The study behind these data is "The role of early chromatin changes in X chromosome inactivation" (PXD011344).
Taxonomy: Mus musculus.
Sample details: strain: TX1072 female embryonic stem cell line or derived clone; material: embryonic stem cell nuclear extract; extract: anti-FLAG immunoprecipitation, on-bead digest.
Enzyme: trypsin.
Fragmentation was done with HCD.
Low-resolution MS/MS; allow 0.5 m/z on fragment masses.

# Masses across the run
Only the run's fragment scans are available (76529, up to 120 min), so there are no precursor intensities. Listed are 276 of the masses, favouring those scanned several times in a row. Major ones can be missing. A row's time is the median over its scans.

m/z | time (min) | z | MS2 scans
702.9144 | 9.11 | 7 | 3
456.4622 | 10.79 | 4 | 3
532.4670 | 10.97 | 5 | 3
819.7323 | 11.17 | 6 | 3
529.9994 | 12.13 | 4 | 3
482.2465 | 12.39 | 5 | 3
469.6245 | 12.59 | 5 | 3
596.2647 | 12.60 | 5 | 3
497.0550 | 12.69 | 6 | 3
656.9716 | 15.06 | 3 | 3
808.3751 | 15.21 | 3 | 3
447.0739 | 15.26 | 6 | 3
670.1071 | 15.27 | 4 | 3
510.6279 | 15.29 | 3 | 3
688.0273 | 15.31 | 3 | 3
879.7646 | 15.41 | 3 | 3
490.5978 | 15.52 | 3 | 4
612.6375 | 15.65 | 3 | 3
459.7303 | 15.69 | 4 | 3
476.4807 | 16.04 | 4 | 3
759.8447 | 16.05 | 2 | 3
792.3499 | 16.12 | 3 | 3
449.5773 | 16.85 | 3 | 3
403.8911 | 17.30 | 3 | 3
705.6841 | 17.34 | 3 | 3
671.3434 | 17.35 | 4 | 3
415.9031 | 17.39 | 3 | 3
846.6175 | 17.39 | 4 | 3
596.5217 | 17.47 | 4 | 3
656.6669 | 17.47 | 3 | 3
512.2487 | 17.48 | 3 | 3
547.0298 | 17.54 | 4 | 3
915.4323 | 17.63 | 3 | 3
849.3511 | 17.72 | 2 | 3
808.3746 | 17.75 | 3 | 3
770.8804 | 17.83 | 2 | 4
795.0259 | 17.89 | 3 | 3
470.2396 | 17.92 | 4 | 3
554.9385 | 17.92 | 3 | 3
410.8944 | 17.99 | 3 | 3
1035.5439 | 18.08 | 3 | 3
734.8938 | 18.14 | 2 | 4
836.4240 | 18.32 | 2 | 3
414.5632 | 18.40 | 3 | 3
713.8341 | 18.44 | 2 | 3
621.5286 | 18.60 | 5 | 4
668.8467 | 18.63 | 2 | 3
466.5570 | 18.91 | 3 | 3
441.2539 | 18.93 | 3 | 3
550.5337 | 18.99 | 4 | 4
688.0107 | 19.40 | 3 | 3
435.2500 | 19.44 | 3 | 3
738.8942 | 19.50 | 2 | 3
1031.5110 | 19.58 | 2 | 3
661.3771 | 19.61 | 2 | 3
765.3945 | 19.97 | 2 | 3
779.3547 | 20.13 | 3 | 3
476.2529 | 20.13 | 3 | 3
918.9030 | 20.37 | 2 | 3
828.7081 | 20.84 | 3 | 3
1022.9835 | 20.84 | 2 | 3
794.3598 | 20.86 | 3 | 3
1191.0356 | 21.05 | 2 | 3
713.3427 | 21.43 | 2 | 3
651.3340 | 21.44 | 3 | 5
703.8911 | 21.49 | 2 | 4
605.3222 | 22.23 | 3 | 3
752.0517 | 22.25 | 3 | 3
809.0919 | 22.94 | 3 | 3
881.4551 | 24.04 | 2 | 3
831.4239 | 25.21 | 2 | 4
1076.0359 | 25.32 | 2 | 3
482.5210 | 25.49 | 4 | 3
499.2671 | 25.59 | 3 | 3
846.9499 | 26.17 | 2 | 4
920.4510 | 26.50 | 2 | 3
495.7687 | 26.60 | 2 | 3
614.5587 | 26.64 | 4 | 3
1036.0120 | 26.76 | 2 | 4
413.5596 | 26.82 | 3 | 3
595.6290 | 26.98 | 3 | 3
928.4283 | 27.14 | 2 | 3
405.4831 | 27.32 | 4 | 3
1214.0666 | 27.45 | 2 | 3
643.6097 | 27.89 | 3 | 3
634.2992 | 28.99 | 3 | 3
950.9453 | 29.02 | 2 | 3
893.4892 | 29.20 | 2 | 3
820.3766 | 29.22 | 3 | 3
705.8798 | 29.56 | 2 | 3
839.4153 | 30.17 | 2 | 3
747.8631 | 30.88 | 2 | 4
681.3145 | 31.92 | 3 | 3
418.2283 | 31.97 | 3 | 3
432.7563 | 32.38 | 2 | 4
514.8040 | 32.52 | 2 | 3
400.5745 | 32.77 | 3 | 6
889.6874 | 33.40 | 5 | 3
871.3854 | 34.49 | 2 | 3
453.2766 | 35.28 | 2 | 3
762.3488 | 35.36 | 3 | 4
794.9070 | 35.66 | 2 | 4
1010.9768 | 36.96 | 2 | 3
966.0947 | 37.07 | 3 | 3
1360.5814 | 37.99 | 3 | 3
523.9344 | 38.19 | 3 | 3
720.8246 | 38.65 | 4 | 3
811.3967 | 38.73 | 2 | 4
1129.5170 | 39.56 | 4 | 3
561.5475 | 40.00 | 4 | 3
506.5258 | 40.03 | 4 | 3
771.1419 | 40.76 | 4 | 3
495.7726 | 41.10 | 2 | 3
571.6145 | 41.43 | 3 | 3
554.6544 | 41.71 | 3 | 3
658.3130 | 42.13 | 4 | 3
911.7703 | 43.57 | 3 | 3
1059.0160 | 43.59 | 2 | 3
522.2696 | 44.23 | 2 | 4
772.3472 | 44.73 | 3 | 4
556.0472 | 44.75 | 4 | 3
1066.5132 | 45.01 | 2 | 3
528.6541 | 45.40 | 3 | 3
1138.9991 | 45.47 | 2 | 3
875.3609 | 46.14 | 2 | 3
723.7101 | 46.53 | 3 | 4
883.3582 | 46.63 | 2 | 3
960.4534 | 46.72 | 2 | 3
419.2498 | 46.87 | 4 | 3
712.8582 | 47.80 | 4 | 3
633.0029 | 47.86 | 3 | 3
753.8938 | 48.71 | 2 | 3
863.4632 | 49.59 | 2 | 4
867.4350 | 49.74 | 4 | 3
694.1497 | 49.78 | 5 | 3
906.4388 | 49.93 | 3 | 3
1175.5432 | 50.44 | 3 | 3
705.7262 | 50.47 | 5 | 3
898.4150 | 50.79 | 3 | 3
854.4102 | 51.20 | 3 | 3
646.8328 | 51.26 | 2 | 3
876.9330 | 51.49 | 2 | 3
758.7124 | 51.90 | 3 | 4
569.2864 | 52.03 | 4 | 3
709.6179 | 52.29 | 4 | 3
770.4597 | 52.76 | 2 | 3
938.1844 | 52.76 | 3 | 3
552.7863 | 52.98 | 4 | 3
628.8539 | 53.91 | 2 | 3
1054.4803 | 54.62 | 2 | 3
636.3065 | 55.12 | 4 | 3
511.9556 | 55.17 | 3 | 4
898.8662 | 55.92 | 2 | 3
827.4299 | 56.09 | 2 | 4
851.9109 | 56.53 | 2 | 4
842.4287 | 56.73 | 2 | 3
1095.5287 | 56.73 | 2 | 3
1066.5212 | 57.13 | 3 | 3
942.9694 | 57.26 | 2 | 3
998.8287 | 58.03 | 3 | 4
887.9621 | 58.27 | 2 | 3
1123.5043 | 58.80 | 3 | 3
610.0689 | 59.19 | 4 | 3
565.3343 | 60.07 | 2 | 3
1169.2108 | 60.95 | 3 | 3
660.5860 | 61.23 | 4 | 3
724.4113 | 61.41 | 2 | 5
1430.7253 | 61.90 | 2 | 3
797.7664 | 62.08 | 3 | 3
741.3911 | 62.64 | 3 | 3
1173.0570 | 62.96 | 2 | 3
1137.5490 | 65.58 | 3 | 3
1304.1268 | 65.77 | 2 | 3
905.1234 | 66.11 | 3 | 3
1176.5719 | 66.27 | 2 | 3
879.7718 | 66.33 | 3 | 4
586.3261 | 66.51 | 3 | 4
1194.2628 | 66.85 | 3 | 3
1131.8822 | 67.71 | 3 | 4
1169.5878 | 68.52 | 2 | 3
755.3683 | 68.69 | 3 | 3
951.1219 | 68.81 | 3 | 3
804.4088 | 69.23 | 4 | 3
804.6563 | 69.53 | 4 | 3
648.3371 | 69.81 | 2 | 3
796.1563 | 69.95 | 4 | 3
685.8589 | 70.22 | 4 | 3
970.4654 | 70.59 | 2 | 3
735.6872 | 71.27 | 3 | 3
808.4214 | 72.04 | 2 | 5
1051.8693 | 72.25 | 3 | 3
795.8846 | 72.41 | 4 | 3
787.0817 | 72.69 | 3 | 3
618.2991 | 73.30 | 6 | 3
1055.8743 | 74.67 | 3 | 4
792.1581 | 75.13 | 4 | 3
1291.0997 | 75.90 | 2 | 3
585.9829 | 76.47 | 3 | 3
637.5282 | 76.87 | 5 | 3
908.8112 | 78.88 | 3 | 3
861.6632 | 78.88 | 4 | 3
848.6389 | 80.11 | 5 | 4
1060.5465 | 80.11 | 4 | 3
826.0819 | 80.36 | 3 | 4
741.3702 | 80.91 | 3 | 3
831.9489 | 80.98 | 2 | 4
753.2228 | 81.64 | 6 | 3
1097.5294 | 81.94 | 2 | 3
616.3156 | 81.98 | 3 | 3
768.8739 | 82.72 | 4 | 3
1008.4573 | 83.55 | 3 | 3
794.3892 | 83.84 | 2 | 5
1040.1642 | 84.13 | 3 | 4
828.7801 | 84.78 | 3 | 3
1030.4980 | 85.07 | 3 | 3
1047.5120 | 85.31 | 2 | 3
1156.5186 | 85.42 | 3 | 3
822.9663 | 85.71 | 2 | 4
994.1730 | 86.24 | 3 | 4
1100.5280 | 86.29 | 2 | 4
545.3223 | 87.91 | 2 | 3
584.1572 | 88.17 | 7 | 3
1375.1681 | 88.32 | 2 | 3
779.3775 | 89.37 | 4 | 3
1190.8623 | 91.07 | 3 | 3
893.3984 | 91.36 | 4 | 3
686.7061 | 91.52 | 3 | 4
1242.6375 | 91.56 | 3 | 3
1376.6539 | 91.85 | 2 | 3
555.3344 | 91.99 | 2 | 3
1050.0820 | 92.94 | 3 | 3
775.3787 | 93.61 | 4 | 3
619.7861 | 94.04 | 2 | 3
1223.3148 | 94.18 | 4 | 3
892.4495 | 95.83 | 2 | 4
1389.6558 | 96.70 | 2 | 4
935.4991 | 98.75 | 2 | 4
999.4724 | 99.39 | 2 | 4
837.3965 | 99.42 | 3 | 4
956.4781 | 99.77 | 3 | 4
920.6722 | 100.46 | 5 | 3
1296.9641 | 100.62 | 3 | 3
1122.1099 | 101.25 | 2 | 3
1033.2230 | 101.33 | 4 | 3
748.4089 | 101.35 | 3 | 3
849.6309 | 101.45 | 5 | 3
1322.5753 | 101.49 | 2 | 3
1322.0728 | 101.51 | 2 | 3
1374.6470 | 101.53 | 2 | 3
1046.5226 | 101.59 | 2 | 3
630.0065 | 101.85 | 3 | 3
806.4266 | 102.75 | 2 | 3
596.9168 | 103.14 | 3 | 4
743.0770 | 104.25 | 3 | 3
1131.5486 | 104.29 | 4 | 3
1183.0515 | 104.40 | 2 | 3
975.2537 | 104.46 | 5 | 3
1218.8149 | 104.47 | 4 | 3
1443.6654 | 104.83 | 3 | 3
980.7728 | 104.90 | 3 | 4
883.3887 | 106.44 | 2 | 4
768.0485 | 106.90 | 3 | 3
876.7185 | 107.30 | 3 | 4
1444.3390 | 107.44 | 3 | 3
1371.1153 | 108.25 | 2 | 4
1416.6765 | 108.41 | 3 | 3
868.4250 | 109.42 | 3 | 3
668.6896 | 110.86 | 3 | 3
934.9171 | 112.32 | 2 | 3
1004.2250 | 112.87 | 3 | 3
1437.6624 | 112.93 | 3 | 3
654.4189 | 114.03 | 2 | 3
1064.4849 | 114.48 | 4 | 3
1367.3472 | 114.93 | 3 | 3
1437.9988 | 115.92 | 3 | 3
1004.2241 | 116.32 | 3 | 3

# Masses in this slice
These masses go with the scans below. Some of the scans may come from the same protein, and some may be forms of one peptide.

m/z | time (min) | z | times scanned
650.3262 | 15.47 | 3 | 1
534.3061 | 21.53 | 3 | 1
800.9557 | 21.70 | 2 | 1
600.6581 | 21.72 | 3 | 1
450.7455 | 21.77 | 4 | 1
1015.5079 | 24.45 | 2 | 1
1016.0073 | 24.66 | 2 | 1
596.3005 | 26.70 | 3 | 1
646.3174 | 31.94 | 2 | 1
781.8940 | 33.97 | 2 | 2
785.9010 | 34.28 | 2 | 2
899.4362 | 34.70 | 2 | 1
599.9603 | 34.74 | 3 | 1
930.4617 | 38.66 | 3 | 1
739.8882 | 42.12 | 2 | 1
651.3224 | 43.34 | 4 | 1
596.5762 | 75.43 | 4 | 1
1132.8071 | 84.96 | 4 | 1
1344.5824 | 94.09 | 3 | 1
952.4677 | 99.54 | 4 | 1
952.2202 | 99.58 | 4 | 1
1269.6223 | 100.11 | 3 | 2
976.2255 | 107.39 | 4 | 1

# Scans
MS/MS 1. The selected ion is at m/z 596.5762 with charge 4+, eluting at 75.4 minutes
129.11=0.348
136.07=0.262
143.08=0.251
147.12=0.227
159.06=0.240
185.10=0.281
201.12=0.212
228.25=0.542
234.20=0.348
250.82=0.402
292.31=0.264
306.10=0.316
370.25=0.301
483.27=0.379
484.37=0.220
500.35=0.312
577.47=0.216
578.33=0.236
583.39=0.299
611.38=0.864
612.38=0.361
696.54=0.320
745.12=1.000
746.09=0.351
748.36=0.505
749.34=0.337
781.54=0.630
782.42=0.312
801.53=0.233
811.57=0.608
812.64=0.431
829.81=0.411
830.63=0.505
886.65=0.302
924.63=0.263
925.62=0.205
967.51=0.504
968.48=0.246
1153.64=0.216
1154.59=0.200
Top candidate: VRNLQLGISTFWSLEKFESK at M+1 (prob. 99%)
Source protein: Kinesin-like protein KIF14 (Kif14, L0N7N1)
Peaks accounted for: 147.12: y1; 159.06: immonium W; 228.25: a2; 234.20: y2; 370.25: b3; 483.27: b4; 577.47: y9++; 583.39: a5; 611.38: b5; 612.38: b5 isotope; 745.12: y12++; 781.54: b7; 782.42: b7 isotope; 801.53: y13++; 829.81: y14++; 886.65: y15++; 967.51: y8; 968.48: y8 isotope; 1153.64: y9; 1154.59: y9 isotope

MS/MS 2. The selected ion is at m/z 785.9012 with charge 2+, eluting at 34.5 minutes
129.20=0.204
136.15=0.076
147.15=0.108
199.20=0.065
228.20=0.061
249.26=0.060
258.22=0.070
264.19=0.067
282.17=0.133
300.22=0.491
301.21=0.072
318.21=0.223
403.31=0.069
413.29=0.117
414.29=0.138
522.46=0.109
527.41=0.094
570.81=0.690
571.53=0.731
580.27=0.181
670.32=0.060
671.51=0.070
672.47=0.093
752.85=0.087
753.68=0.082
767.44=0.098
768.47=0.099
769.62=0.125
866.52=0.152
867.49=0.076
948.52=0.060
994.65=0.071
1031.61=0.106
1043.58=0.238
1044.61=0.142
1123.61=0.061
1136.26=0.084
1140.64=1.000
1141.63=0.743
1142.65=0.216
Top candidate: ESTLPPEENSLVQK (prob. 90%)
Source protein: Kinesin-like protein KIF14 (Kif14, L0N7N1)
Peaks accounted for: 129.20: y1-H2O; 147.15: y1; 199.20: b2-H2O; 258.22: y2-NH3; 300.22: b3-H2O; 318.21: b3; 403.31: a4; 413.29: b4-H2O; 522.46: y9++; 570.81: y10++; 670.32: y6-H2O; 671.51: y6-NH3; 1043.58: y9; 1044.61: y9 isotope; 1123.61: y10-NH3; 1140.64: y10; 1141.63: y10 isotope

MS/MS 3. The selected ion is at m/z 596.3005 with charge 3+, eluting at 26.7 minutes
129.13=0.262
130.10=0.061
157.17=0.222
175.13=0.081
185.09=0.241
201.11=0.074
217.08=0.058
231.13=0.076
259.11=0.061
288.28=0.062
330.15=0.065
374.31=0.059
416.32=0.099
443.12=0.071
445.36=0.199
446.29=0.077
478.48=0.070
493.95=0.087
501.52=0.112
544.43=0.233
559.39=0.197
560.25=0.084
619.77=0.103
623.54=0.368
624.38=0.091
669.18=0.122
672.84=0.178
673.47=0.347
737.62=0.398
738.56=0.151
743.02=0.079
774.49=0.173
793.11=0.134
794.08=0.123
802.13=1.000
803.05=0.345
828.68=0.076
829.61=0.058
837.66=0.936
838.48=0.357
Top candidate: IAEEVQMLQENRGNR (prob. 99%)
Source protein: Kinesin-like protein KIF14 (Kif14, L0N7N1)
Peaks accounted for: 157.17: a2 or y1-H2O; 175.13: y1; 185.09: b2; 416.32: y10+++; 443.12: b4; 493.95: y8++; 559.39: y9++; 623.54: y10++; 672.84: y11++; 737.62: y12++; 793.11: y13-H2O++; 802.13: y13++; 837.66: y14++

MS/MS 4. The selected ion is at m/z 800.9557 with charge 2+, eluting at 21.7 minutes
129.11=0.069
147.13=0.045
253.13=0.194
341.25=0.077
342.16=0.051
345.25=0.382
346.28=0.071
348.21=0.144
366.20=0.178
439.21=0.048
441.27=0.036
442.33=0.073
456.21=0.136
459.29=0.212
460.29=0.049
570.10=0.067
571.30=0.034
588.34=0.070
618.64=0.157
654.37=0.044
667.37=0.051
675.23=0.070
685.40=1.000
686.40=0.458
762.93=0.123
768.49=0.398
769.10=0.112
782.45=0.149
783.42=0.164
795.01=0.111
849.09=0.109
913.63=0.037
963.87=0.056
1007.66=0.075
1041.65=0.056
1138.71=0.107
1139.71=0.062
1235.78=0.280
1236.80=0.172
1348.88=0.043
Top candidate: HDLPPPKSPALSTLK (prob. 90%)
Source protein: Kinesin-like protein KIF14 (Kif14, L0N7N1)
Peaks accounted for: 129.11: y1-H2O; 147.13: y1; 253.13: b2; 348.21: b3-H2O; 366.20: b3; 570.10: y11++; 618.64: y12++; 675.23: y13++; 768.49: b7-NH3; 1041.65: y10; 1138.71: y11; 1139.71: y11 isotope; 1235.78: y12; 1236.80: y12 isotope; 1348.88: y13

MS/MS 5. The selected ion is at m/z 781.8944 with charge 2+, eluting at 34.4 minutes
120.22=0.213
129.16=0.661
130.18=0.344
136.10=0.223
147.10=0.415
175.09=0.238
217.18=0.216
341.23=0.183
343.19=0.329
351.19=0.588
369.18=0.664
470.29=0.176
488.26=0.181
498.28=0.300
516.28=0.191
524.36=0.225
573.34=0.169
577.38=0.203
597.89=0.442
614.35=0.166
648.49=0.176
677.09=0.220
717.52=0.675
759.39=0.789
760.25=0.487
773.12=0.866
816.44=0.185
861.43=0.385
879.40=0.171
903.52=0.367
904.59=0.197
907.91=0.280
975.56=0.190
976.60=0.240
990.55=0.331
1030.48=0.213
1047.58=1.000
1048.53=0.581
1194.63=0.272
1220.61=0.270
Top candidate: [-17.0265]-QVGTFGSSDTRTPVK (prob. 99%)
Source protein: Kinesin-like protein KIF14 (Kif14, L0N7N1)
Peaks accounted for: 120.22: immonium F; 129.16: y1-H2O; 147.10: y1; 341.23: a4; 343.19: y3; 351.19: b4-H2O; 369.18: b4; 488.26: a5; 498.28: b5-H2O; 516.28: b5; 524.36: y10++; 573.34: b6; 597.89: y11++; 648.49: y12++; 677.09: y13++; 773.12: precursor-H2O++; 816.44: y7; 903.52: y8; 904.59: y8 isotope; 990.55: y9; 1030.48: y10-NH3; 1047.58: y10; 1048.53: y10 isotope; 1194.63: y11; 1220.61: b12

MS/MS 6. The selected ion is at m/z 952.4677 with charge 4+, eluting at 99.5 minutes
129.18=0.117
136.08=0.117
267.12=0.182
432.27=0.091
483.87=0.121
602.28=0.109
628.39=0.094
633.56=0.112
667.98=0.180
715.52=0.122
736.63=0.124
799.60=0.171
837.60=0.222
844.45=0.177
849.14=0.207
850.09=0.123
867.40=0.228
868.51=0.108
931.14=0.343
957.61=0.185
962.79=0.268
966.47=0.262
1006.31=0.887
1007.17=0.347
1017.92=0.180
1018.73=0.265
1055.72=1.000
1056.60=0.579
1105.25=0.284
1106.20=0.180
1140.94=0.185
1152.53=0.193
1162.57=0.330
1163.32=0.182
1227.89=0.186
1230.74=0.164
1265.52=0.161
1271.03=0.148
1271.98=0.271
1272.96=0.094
Top candidate: EHPVSGPYVEGLSMNVVSSYSDIQSWLELGNKQR at M+1 (prob. 85%)
Source protein: Kinesin-like protein KIF14 (Kif14, L0N7N1)
Peaks accounted for: 136.08: immonium Y; 267.12: b2; 483.87: b9++; 602.28: y5; 633.56: b12++; 715.52: y6; 736.63: y12++; 799.60: b15++; 837.60: y14++; 844.45: y7; 849.14: b16++; 867.40: b8; 868.51: b8 isotope; 957.61: y8; 966.47: b9; 1006.31: y17++; 1055.72: y18++; 1105.25: y19++; 1152.53: b11; 1162.57: y20++; 1227.89: y21++; 1230.74: y10; 1265.52: b12; 1271.03: y22++

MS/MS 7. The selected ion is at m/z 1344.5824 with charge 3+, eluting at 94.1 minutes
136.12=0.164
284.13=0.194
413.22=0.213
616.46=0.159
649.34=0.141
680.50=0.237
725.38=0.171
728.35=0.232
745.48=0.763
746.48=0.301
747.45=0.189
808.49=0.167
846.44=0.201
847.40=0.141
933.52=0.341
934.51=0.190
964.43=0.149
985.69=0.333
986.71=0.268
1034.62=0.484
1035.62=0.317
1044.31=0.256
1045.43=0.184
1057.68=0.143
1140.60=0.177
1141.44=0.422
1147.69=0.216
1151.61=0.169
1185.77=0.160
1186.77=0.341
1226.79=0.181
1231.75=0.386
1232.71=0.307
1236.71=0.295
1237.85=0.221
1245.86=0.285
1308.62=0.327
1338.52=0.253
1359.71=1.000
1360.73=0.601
Top candidate: ELYESN[+0.9840]GGDRDEDVFCDPADEWEPDITSTPVSSLSR (prob. 30%); or ELYESNGGDR[+0.9840]DEDVFCDPADEWEPDITSTPVSSLSR (prob. 30%); or ELYESNGGDRDEDVFCDPADEWEPDITSTPVSSLSR at M+1 (prob. 5%)
Source protein: Kinesin-like protein KIF14 (Kif14, L0N7N1), if the peptide is right
Peaks accounted for (top candidate): 136.12: immonium Y; 680.50: y13++; 728.35: y7-NH3; 745.48: y7; 746.48: y7 isotope; 846.44: y8; 847.40: y8 isotope; 933.52: y9; 934.51: y9 isotope; 1034.62: y10; 1035.62: y10 isotope; 1044.31: y19++; 1057.68: b19++; 1147.69: y11; 1226.79: y22++; 1359.71: y13; 1360.73: y13 isotope

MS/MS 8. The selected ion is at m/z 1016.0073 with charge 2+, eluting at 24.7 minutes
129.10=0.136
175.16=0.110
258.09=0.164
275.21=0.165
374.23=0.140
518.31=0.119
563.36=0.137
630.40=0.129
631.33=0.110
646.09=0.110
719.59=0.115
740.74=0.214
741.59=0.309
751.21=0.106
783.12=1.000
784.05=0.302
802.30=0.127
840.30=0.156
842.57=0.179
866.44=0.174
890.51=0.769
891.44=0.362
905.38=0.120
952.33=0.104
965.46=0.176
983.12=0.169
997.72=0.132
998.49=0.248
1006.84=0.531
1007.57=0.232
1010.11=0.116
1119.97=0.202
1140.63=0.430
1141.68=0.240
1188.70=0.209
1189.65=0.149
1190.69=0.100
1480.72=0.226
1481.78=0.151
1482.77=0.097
Top candidate: ESSRESTLPPEENSLVQK at M+1 (prob. 60%)
Source protein: Kinesin-like protein KIF14 (Kif14, L0N7N1), if the peptide is right
Peaks accounted for: 129.10: y1-H2O; 258.09: y2-NH3; 275.21: y2; 374.23: y3; 890.51: b8; 891.44: b8 isotope; 1006.84: precursor-H2O++; 1140.63: y10; 1141.68: y10 isotope

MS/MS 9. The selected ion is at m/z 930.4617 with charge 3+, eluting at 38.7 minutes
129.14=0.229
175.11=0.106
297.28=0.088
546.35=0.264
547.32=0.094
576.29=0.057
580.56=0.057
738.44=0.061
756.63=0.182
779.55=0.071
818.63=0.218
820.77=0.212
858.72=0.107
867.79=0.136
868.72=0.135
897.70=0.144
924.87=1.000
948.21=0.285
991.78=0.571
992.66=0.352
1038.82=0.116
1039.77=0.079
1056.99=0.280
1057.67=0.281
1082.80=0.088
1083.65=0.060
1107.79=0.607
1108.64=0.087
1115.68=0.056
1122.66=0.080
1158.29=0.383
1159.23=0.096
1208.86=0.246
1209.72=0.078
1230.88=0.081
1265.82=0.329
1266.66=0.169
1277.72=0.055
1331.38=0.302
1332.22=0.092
Top candidate: KMNTTTMSSATPNSSIRPVFGGSVYR (prob. 90%)
Source protein: Protein regulator of cytokinesis 1 (Prc1, Q99K43)
Peaks accounted for: 175.11: y1; 546.35: y15+++; 576.29: b5; 818.63: y15++; 924.87: precursor-H2O+++; 948.21: y18++; 991.78: y19++; 1056.99: y20++; 1107.79: y21++; 1158.29: y22++; 1208.86: y23++; 1265.82: y24++; 1331.38: y25++

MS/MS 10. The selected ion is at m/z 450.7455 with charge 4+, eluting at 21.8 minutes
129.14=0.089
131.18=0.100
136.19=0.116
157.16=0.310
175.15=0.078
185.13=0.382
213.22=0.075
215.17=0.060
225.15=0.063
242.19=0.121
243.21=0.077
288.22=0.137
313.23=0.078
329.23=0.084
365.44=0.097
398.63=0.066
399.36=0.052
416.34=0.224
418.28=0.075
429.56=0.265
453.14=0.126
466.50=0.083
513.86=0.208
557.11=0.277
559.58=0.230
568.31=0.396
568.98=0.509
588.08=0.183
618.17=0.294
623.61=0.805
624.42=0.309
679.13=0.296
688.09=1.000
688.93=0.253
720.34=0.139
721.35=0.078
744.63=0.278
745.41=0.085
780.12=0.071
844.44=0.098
Top candidate: IQALEAELREESQRK (prob. 99%)
Source protein: Kinesin-like protein KIF14 (Kif14, L0N7N1)
Peaks accounted for: 129.14: y1-H2O; 157.16: b3++; 225.15: b2-NH3; 242.19: b2; 313.23: b3; 568.31: b10-H2O++; 588.08: y9++; 623.61: y10++; 688.09: y11++; 744.63: y12++; 780.12: y13++; 844.44: y14++

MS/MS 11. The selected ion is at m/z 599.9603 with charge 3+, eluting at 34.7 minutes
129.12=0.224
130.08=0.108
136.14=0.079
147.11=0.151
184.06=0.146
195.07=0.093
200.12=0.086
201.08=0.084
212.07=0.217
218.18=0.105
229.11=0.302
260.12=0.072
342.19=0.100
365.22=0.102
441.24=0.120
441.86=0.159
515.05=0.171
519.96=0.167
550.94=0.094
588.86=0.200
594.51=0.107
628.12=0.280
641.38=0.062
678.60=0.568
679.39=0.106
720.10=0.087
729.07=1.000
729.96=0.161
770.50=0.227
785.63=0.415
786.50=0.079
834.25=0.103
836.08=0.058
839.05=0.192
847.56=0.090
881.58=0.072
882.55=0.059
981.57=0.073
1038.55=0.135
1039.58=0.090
Top candidate: NNLTTSEGPKDFEFAK (prob. 99%)
Source protein: Kinesin-like protein KIF14 (Kif14, L0N7N1)
Peaks accounted for: 129.12: y1-H2O; 147.11: y1; 200.12: y2-H2O; 212.07: b2-NH3; 218.18: y2; 229.11: b2; 342.19: b3; 365.22: y3; 519.96: y9++; 628.12: y11++; 641.38: y5; 678.60: y12++; 720.10: y13-H2O++; 729.07: y13++; 785.63: y14++; 981.57: y8; 1038.55: y9; 1039.58: y9 isotope

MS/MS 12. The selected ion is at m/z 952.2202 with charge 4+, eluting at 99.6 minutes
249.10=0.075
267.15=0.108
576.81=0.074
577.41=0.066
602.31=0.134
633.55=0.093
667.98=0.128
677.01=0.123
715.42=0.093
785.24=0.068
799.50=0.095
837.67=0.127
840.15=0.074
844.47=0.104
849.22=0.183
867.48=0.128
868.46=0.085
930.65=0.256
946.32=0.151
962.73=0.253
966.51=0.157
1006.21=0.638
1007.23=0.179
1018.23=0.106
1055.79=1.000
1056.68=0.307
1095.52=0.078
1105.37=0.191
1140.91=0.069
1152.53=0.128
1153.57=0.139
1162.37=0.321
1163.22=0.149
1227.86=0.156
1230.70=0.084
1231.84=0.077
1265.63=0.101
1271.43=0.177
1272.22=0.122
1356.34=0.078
Top candidate: EHPVSGPYVEGLSMNVVSSYSDIQSWLELGNKQR (prob. 99%)
Source protein: Kinesin-like protein KIF14 (Kif14, L0N7N1)
Peaks accounted for: 249.10: b2-H2O; 267.15: b2; 576.81: b11++; 602.31: y5; 633.55: b12++; 677.01: b13++; 715.42: y6; 799.50: b15++; 837.67: y14++; 844.47: y7; 849.22: b16++; 867.48: b8; 868.46: b8 isotope; 962.73: y16++; 966.51: b9; 1006.21: y17++; 1055.79: y18++; 1095.52: b10; 1105.37: y19++; 1152.53: b11; 1153.57: y20-NH3++ or y20-H2O++; 1162.37: y20++; 1227.86: y21++; 1230.70: y10; 1231.84: y10 isotope; 1265.63: b12; 1271.43: y22++; 1356.34: y24++

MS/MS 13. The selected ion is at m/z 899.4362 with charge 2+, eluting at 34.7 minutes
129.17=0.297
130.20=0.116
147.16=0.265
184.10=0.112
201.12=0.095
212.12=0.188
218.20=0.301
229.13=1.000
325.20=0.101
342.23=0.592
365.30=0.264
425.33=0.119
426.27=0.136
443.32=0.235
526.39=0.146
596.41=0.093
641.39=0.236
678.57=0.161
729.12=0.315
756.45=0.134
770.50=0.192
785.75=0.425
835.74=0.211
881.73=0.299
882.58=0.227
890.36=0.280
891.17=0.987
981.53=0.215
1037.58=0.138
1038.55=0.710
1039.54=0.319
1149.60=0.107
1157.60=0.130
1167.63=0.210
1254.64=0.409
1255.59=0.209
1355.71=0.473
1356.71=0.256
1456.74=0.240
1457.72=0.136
The same neutral mass as scan 11, in a different charge state and at about the same time. The peaks in common include scan 11's y2, y3, y5, y8, y9, y12++, y13++ and y14++.
Top candidate: NNLTTSEGPKDFEFAK (prob. 99%)
Source protein: Kinesin-like protein KIF14 (Kif14, L0N7N1)
Peaks accounted for: 129.17: y1-H2O; 147.16: y1; 201.12: a2 or y2-NH3; 212.12: b2-NH3; 218.20: y2; 229.13: b2; 325.20: b3-NH3; 342.23: b3; 365.30: y3; 425.33: b4-H2O; 426.27: b4-NH3; 443.32: b4; 526.39: b5-H2O; 641.39: y5; 678.57: y12++; 729.12: y13++; 756.45: y6; 785.75: y14++; 890.36: precursor-H2O++; 981.53: y8; 1038.55: y9; 1039.54: y9 isotope; 1149.60: y10-H2O; 1157.60: b11; 1167.63: y10; 1254.64: y11; 1255.59: y11 isotope; 1355.71: y12; 1356.71: y12 isotope; 1456.74: y13; 1457.72: y13 isotope

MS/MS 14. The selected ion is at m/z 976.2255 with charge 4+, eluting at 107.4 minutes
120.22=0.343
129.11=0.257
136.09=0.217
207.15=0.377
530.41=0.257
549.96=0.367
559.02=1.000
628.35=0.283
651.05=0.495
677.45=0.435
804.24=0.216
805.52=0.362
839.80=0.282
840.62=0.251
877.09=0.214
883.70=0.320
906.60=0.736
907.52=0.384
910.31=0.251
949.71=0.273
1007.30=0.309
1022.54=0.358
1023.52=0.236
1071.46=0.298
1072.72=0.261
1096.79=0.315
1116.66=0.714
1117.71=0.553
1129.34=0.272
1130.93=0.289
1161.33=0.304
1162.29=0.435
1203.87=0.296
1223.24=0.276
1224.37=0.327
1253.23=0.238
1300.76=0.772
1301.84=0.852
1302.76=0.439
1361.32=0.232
Top candidate: no reliable match

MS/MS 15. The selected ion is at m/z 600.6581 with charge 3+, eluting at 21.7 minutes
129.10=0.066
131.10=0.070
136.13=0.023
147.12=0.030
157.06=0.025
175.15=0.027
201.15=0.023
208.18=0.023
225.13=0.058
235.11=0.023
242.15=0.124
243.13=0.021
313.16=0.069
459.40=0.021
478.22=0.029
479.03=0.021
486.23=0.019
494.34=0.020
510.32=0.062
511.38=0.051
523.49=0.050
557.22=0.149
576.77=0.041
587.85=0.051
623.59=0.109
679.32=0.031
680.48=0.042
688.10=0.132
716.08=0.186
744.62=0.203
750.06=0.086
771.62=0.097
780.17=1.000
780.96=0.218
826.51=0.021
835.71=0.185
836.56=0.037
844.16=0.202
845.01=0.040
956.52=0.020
Same neutral mass as scan 10, at another charge and at about the same time. Recurring here: that scan's b2, b3, y9++, y10++, y11++, y12++, y13++ and y14++.
Top candidate: IQALEAELREESQRK (prob. 99%)
Source protein: Kinesin-like protein KIF14 (Kif14, L0N7N1)
Peaks accounted for: 129.10: y1-H2O; 147.12: y1; 225.13: b2-NH3; 242.15: b2; 313.16: b3; 523.49: y8++; 557.22: y14-H2O+++; 587.85: y9++; 623.59: y10++; 688.10: y11++; 744.62: y12++; 780.17: y13++; 844.16: y14++

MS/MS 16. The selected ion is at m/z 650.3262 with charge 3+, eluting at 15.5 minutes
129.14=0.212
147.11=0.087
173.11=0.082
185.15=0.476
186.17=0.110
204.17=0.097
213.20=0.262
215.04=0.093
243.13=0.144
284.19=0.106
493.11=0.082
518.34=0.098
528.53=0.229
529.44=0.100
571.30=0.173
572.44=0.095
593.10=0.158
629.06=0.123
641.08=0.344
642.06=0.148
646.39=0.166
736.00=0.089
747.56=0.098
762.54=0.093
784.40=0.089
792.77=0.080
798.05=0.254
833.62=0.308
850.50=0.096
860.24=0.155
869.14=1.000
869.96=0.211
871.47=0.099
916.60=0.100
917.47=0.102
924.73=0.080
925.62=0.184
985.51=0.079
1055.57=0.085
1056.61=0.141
Top candidate: VLAATEESNKMEQSNLGK (prob. 99%)
Source protein: Centriolin (Cntrl, A2AL36)
Peaks accounted for: 129.14: y1-H2O; 147.11: y1; 185.15: a2; 204.17: y2; 213.20: b2; 284.19: b3; 518.34: y5; 646.39: y6; 747.56: y13++; 798.05: y14++; 833.62: y15++; 869.14: y16++; 916.60: y17-H2O++; 925.62: y17++

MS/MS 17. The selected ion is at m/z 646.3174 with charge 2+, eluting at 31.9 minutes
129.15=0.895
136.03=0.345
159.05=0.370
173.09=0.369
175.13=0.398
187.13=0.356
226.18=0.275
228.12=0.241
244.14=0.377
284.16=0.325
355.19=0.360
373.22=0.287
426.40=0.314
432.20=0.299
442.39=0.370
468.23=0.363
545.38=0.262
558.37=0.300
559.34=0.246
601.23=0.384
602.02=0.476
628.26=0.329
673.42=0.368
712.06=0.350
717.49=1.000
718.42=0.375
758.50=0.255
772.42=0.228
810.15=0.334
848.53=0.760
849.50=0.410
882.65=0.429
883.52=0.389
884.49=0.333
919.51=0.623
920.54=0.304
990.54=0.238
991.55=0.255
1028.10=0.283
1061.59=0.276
Top candidate: ETAAAMATLGEAR (prob. 99%)
Source protein: Lysine-specific demethylase 5B (Kdm5b, Q80Y84)
Peaks accounted for: 175.13: y1; 228.12: y2-H2O; 284.16: b3-H2O; 355.19: b4-H2O; 373.22: b4; 432.20: y4; 545.38: y5; 717.49: y7; 718.42: y7 isotope; 848.53: y8; 849.50: y8 isotope; 919.51: y9; 920.54: y9 isotope; 990.54: y10; 1061.59: y11

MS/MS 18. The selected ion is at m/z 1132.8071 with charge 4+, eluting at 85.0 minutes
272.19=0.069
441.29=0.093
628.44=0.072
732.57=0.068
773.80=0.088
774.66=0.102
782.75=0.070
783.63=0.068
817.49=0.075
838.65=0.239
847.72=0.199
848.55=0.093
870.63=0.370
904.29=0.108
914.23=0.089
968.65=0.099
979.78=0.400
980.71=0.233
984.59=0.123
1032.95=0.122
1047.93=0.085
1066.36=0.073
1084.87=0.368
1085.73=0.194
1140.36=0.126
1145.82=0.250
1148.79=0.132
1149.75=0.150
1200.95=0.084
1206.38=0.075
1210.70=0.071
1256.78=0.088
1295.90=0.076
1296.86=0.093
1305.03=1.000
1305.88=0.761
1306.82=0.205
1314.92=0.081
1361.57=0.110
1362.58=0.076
Top candidate: SLFGEDEKELGEETEIIPTLEPLPPHEVPGHQSVFMN[+0.9840]EPR (prob. 70%); or SLFGEDEKELGEETEIIPTLEPLPPHEVPGHQSVFMNEPR at M+1 (prob. 5%)
Source protein: Cleavage and polyadenylation specificity factor subunit 2 (Cpsf2, O35218), if the peptide is right
Peaks accounted for (top candidate): 272.19: y2; 732.57: b13++; 782.75: b14++; 847.72: b15++; 870.63: y23+++; 904.29: b16++; 979.78: y17++; 1084.87: y19++; 1149.75: y20++; 1206.38: y21++; 1256.78: y22++; 1305.03: y23++; 1361.57: y24++

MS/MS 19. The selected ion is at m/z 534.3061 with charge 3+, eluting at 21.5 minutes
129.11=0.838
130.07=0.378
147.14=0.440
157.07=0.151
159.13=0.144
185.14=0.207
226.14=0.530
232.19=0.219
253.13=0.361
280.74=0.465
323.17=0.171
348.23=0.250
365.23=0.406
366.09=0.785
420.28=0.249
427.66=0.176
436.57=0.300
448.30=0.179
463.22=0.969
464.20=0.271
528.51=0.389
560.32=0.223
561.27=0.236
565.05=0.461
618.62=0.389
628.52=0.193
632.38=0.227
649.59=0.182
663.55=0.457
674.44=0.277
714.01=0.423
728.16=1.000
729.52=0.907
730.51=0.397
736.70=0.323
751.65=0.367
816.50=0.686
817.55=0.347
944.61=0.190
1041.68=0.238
The same neutral mass as scan 4, in a different charge state and at about the same time. Shared peaks include scan 4's b2, b3, y1, y10 and y12++.
Top candidate: HDLPPPKSPALSTLK (prob. 99%)
Source protein: Kinesin-like protein KIF14 (Kif14, L0N7N1)
Peaks accounted for: 129.11: y1-H2O; 147.14: y1; 232.19: b4++; 253.13: b2; 280.74: b5++; 348.23: b3-H2O or y10+++; 365.23: y7++; 366.09: b3; 427.66: b8-H2O++; 436.57: b8++; 448.30: y4; 463.22: b4; 464.20: b4 isotope; 528.51: precursor-H2O+++; 560.32: b5; 618.62: y12++; 632.38: y6; 728.16: b14++; 729.52: y7; 730.51: y7 isotope; 816.50: y8; 817.55: y8 isotope; 944.61: y9; 1041.68: y10

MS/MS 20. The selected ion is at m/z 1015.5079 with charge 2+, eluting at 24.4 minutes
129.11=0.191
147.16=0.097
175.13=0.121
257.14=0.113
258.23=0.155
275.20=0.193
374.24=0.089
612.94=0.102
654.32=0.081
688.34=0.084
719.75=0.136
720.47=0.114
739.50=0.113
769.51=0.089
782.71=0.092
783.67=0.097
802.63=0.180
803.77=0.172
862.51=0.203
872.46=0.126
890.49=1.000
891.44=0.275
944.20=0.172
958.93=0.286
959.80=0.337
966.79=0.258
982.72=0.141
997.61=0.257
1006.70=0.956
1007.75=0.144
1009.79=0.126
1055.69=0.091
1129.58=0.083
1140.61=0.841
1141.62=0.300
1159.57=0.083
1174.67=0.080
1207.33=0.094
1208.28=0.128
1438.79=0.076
Top candidate: ESSRESTLPPEENSLVQK (prob. 90%)
Source protein: Kinesin-like protein KIF14 (Kif14, L0N7N1)
Peaks accounted for: 129.11: y1-H2O; 147.16: y1; 257.14: y2-H2O; 258.23: y2-NH3; 275.20: y2; 374.24: y3; 688.34: y6; 862.51: a8; 872.46: b8-H2O; 890.49: b8; 891.44: b8 isotope; 1006.70: precursor-H2O++; 1140.61: y10; 1141.62: y10 isotope; 1438.79: b13-H2O

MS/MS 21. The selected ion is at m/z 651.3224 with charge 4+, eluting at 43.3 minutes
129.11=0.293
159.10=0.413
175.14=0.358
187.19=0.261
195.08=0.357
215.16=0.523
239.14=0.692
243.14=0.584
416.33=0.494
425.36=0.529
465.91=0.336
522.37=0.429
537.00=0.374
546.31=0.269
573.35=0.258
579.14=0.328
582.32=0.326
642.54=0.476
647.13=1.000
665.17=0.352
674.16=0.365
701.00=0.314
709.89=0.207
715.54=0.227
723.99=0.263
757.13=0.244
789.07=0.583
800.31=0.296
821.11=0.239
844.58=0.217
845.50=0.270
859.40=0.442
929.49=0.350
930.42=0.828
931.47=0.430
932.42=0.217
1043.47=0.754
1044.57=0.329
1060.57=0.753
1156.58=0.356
Top candidate: HTPSSSHDIQLSGVLIADDHCTIR (prob. 90%)
Source protein: Kinesin-like protein KIF14 (Kif14, L0N7N1)
Peaks accounted for: 175.14: y1; 239.14: b2; 425.36: b8++; 465.91: y8++; 522.37: y9++; 582.32: b17+++; 647.13: precursor-H2O++++; 674.16: b13++; 723.99: b14++; 757.13: y14++; 789.07: y22+++; 821.11: y15++; 859.40: y7; 930.42: y8; 931.47: y8 isotope; 1043.47: y9; 1044.57: y9 isotope; 1156.58: y10

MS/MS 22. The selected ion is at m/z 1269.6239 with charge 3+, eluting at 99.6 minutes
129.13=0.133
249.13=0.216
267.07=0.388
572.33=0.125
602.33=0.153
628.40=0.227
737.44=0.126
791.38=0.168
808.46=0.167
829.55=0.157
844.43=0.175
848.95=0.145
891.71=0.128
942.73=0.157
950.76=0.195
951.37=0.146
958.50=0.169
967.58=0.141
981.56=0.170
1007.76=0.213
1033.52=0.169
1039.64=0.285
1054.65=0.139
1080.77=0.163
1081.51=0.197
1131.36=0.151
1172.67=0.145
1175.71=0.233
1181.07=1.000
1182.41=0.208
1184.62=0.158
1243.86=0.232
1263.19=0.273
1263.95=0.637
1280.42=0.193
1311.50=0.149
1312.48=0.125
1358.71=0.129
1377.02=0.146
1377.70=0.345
Top candidate: EHPVSGPYVEGLSMNVVSSYSDIQSWLELGNKQR at M+1 (prob. 60%)
Source protein: Kinesin-like protein KIF14 (Kif14, L0N7N1), if the peptide is right
Peaks accounted for: 249.13: b2-H2O; 267.07: b2; 572.33: y9++; 602.33: y5; 737.44: y19+++; 844.43: y7; 848.95: b16++; 1181.07: y32+++; 1358.71: y11

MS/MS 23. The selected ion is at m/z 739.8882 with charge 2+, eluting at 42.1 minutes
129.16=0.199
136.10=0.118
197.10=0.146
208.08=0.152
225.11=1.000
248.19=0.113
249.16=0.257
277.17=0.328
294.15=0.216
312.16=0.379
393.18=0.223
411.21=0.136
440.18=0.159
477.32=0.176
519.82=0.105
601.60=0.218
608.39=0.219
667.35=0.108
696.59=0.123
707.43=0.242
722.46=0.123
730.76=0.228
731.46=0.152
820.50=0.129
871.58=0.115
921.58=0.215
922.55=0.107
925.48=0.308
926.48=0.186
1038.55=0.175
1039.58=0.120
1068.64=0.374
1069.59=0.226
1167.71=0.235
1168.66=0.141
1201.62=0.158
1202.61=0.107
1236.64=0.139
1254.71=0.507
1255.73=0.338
Top candidate: SHSVFTLVMTQTK (prob. 99%)
Source protein: Kinesin-like protein KIF14 (Kif14, L0N7N1)
Peaks accounted for: 129.16: y1-H2O; 197.10: a2; 208.08: b2-NH3; 225.11: b2; 248.19: y2; 294.15: b3-H2O; 312.16: b3; 393.18: b4-H2O; 411.21: b4; 477.32: y4; 608.39: y5; 696.59: y12++; 707.43: y6; 730.76: precursor-H2O++; 820.50: y7; 871.58: b8; 921.58: y8; 922.55: y8 isotope; 1068.64: y9; 1069.59: y9 isotope; 1167.71: y10; 1168.66: y10 isotope; 1236.64: y11-H2O; 1254.71: y11; 1255.73: y11 isotope

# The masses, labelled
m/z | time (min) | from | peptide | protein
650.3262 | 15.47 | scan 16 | VLAATEESNKMEQSNLGK | Cntrl
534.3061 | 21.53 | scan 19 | HDLPPPKSPALSTLK | Kif14
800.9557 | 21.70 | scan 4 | HDLPPPKSPALSTLK | Kif14
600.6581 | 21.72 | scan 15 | IQALEAELREESQRK | Kif14
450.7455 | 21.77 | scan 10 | IQALEAELREESQRK | Kif14
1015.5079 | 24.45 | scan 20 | ESSRESTLPPEENSLVQK | Kif14
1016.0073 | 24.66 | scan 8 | ESSRESTLPPEENSLVQK at M+1 (uncertain) | Kif14, if the peptide is right
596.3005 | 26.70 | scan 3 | IAEEVQMLQENRGNR | Kif14
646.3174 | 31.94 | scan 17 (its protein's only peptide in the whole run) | ETAAAMATLGEAR | Kdm5b (rests on one peptide)
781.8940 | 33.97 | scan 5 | [-17.0265]-QVGTFGSSDTRTPVK | Kif14
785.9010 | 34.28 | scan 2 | ESTLPPEENSLVQK | Kif14
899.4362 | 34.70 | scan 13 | NNLTTSEGPKDFEFAK | Kif14
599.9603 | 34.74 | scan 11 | NNLTTSEGPKDFEFAK | Kif14
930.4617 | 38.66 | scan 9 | KMNTTTMSSATPNSSIRPVFGGSVYR | Prc1
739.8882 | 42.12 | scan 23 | SHSVFTLVMTQTK | Kif14
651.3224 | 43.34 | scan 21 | HTPSSSHDIQLSGVLIADDHCTIR | Kif14
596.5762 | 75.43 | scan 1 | VRNLQLGISTFWSLEKFESK at M+1 | Kif14
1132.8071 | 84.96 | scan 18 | SLFGEDEKELGEETEIIPTLEPLPPHEVPGHQSVFMN[+0.9840]EPR (uncertain) | Cpsf2, if the peptide is right
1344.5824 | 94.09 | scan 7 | ELYESN[+0.9840]GGDRDEDVFCDPADEWEPDITSTPVSSLSR (only a guess) | Kif14, if the peptide is right
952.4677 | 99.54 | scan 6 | EHPVSGPYVEGLSMNVVSSYSDIQSWLELGNKQR at M+1 | Kif14
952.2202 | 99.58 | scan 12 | EHPVSGPYVEGLSMNVVSSYSDIQSWLELGNKQR | Kif14
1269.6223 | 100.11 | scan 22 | EHPVSGPYVEGLSMNVVSSYSDIQSWLELGNKQR at M+1 (uncertain) | Kif14, if the peptide is right
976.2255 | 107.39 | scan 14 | unlabelled | -

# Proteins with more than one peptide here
- Scans 1, 2, 3, 4, 5, 6, 10, 11, 12, 13, 15, 19, 20, 21 and 23: 11 peptides of Kinesin-like protein KIF14 (Kif14, L0N7N1). These scans cover residues 251-265, 326-340, 362-379, 558-591, 605-617, 865-888, 949-964, 1016-1030, 1097-1111 and 1163-1182 of its 1674 residues. Scans 7, 8 and 22 may belong here too.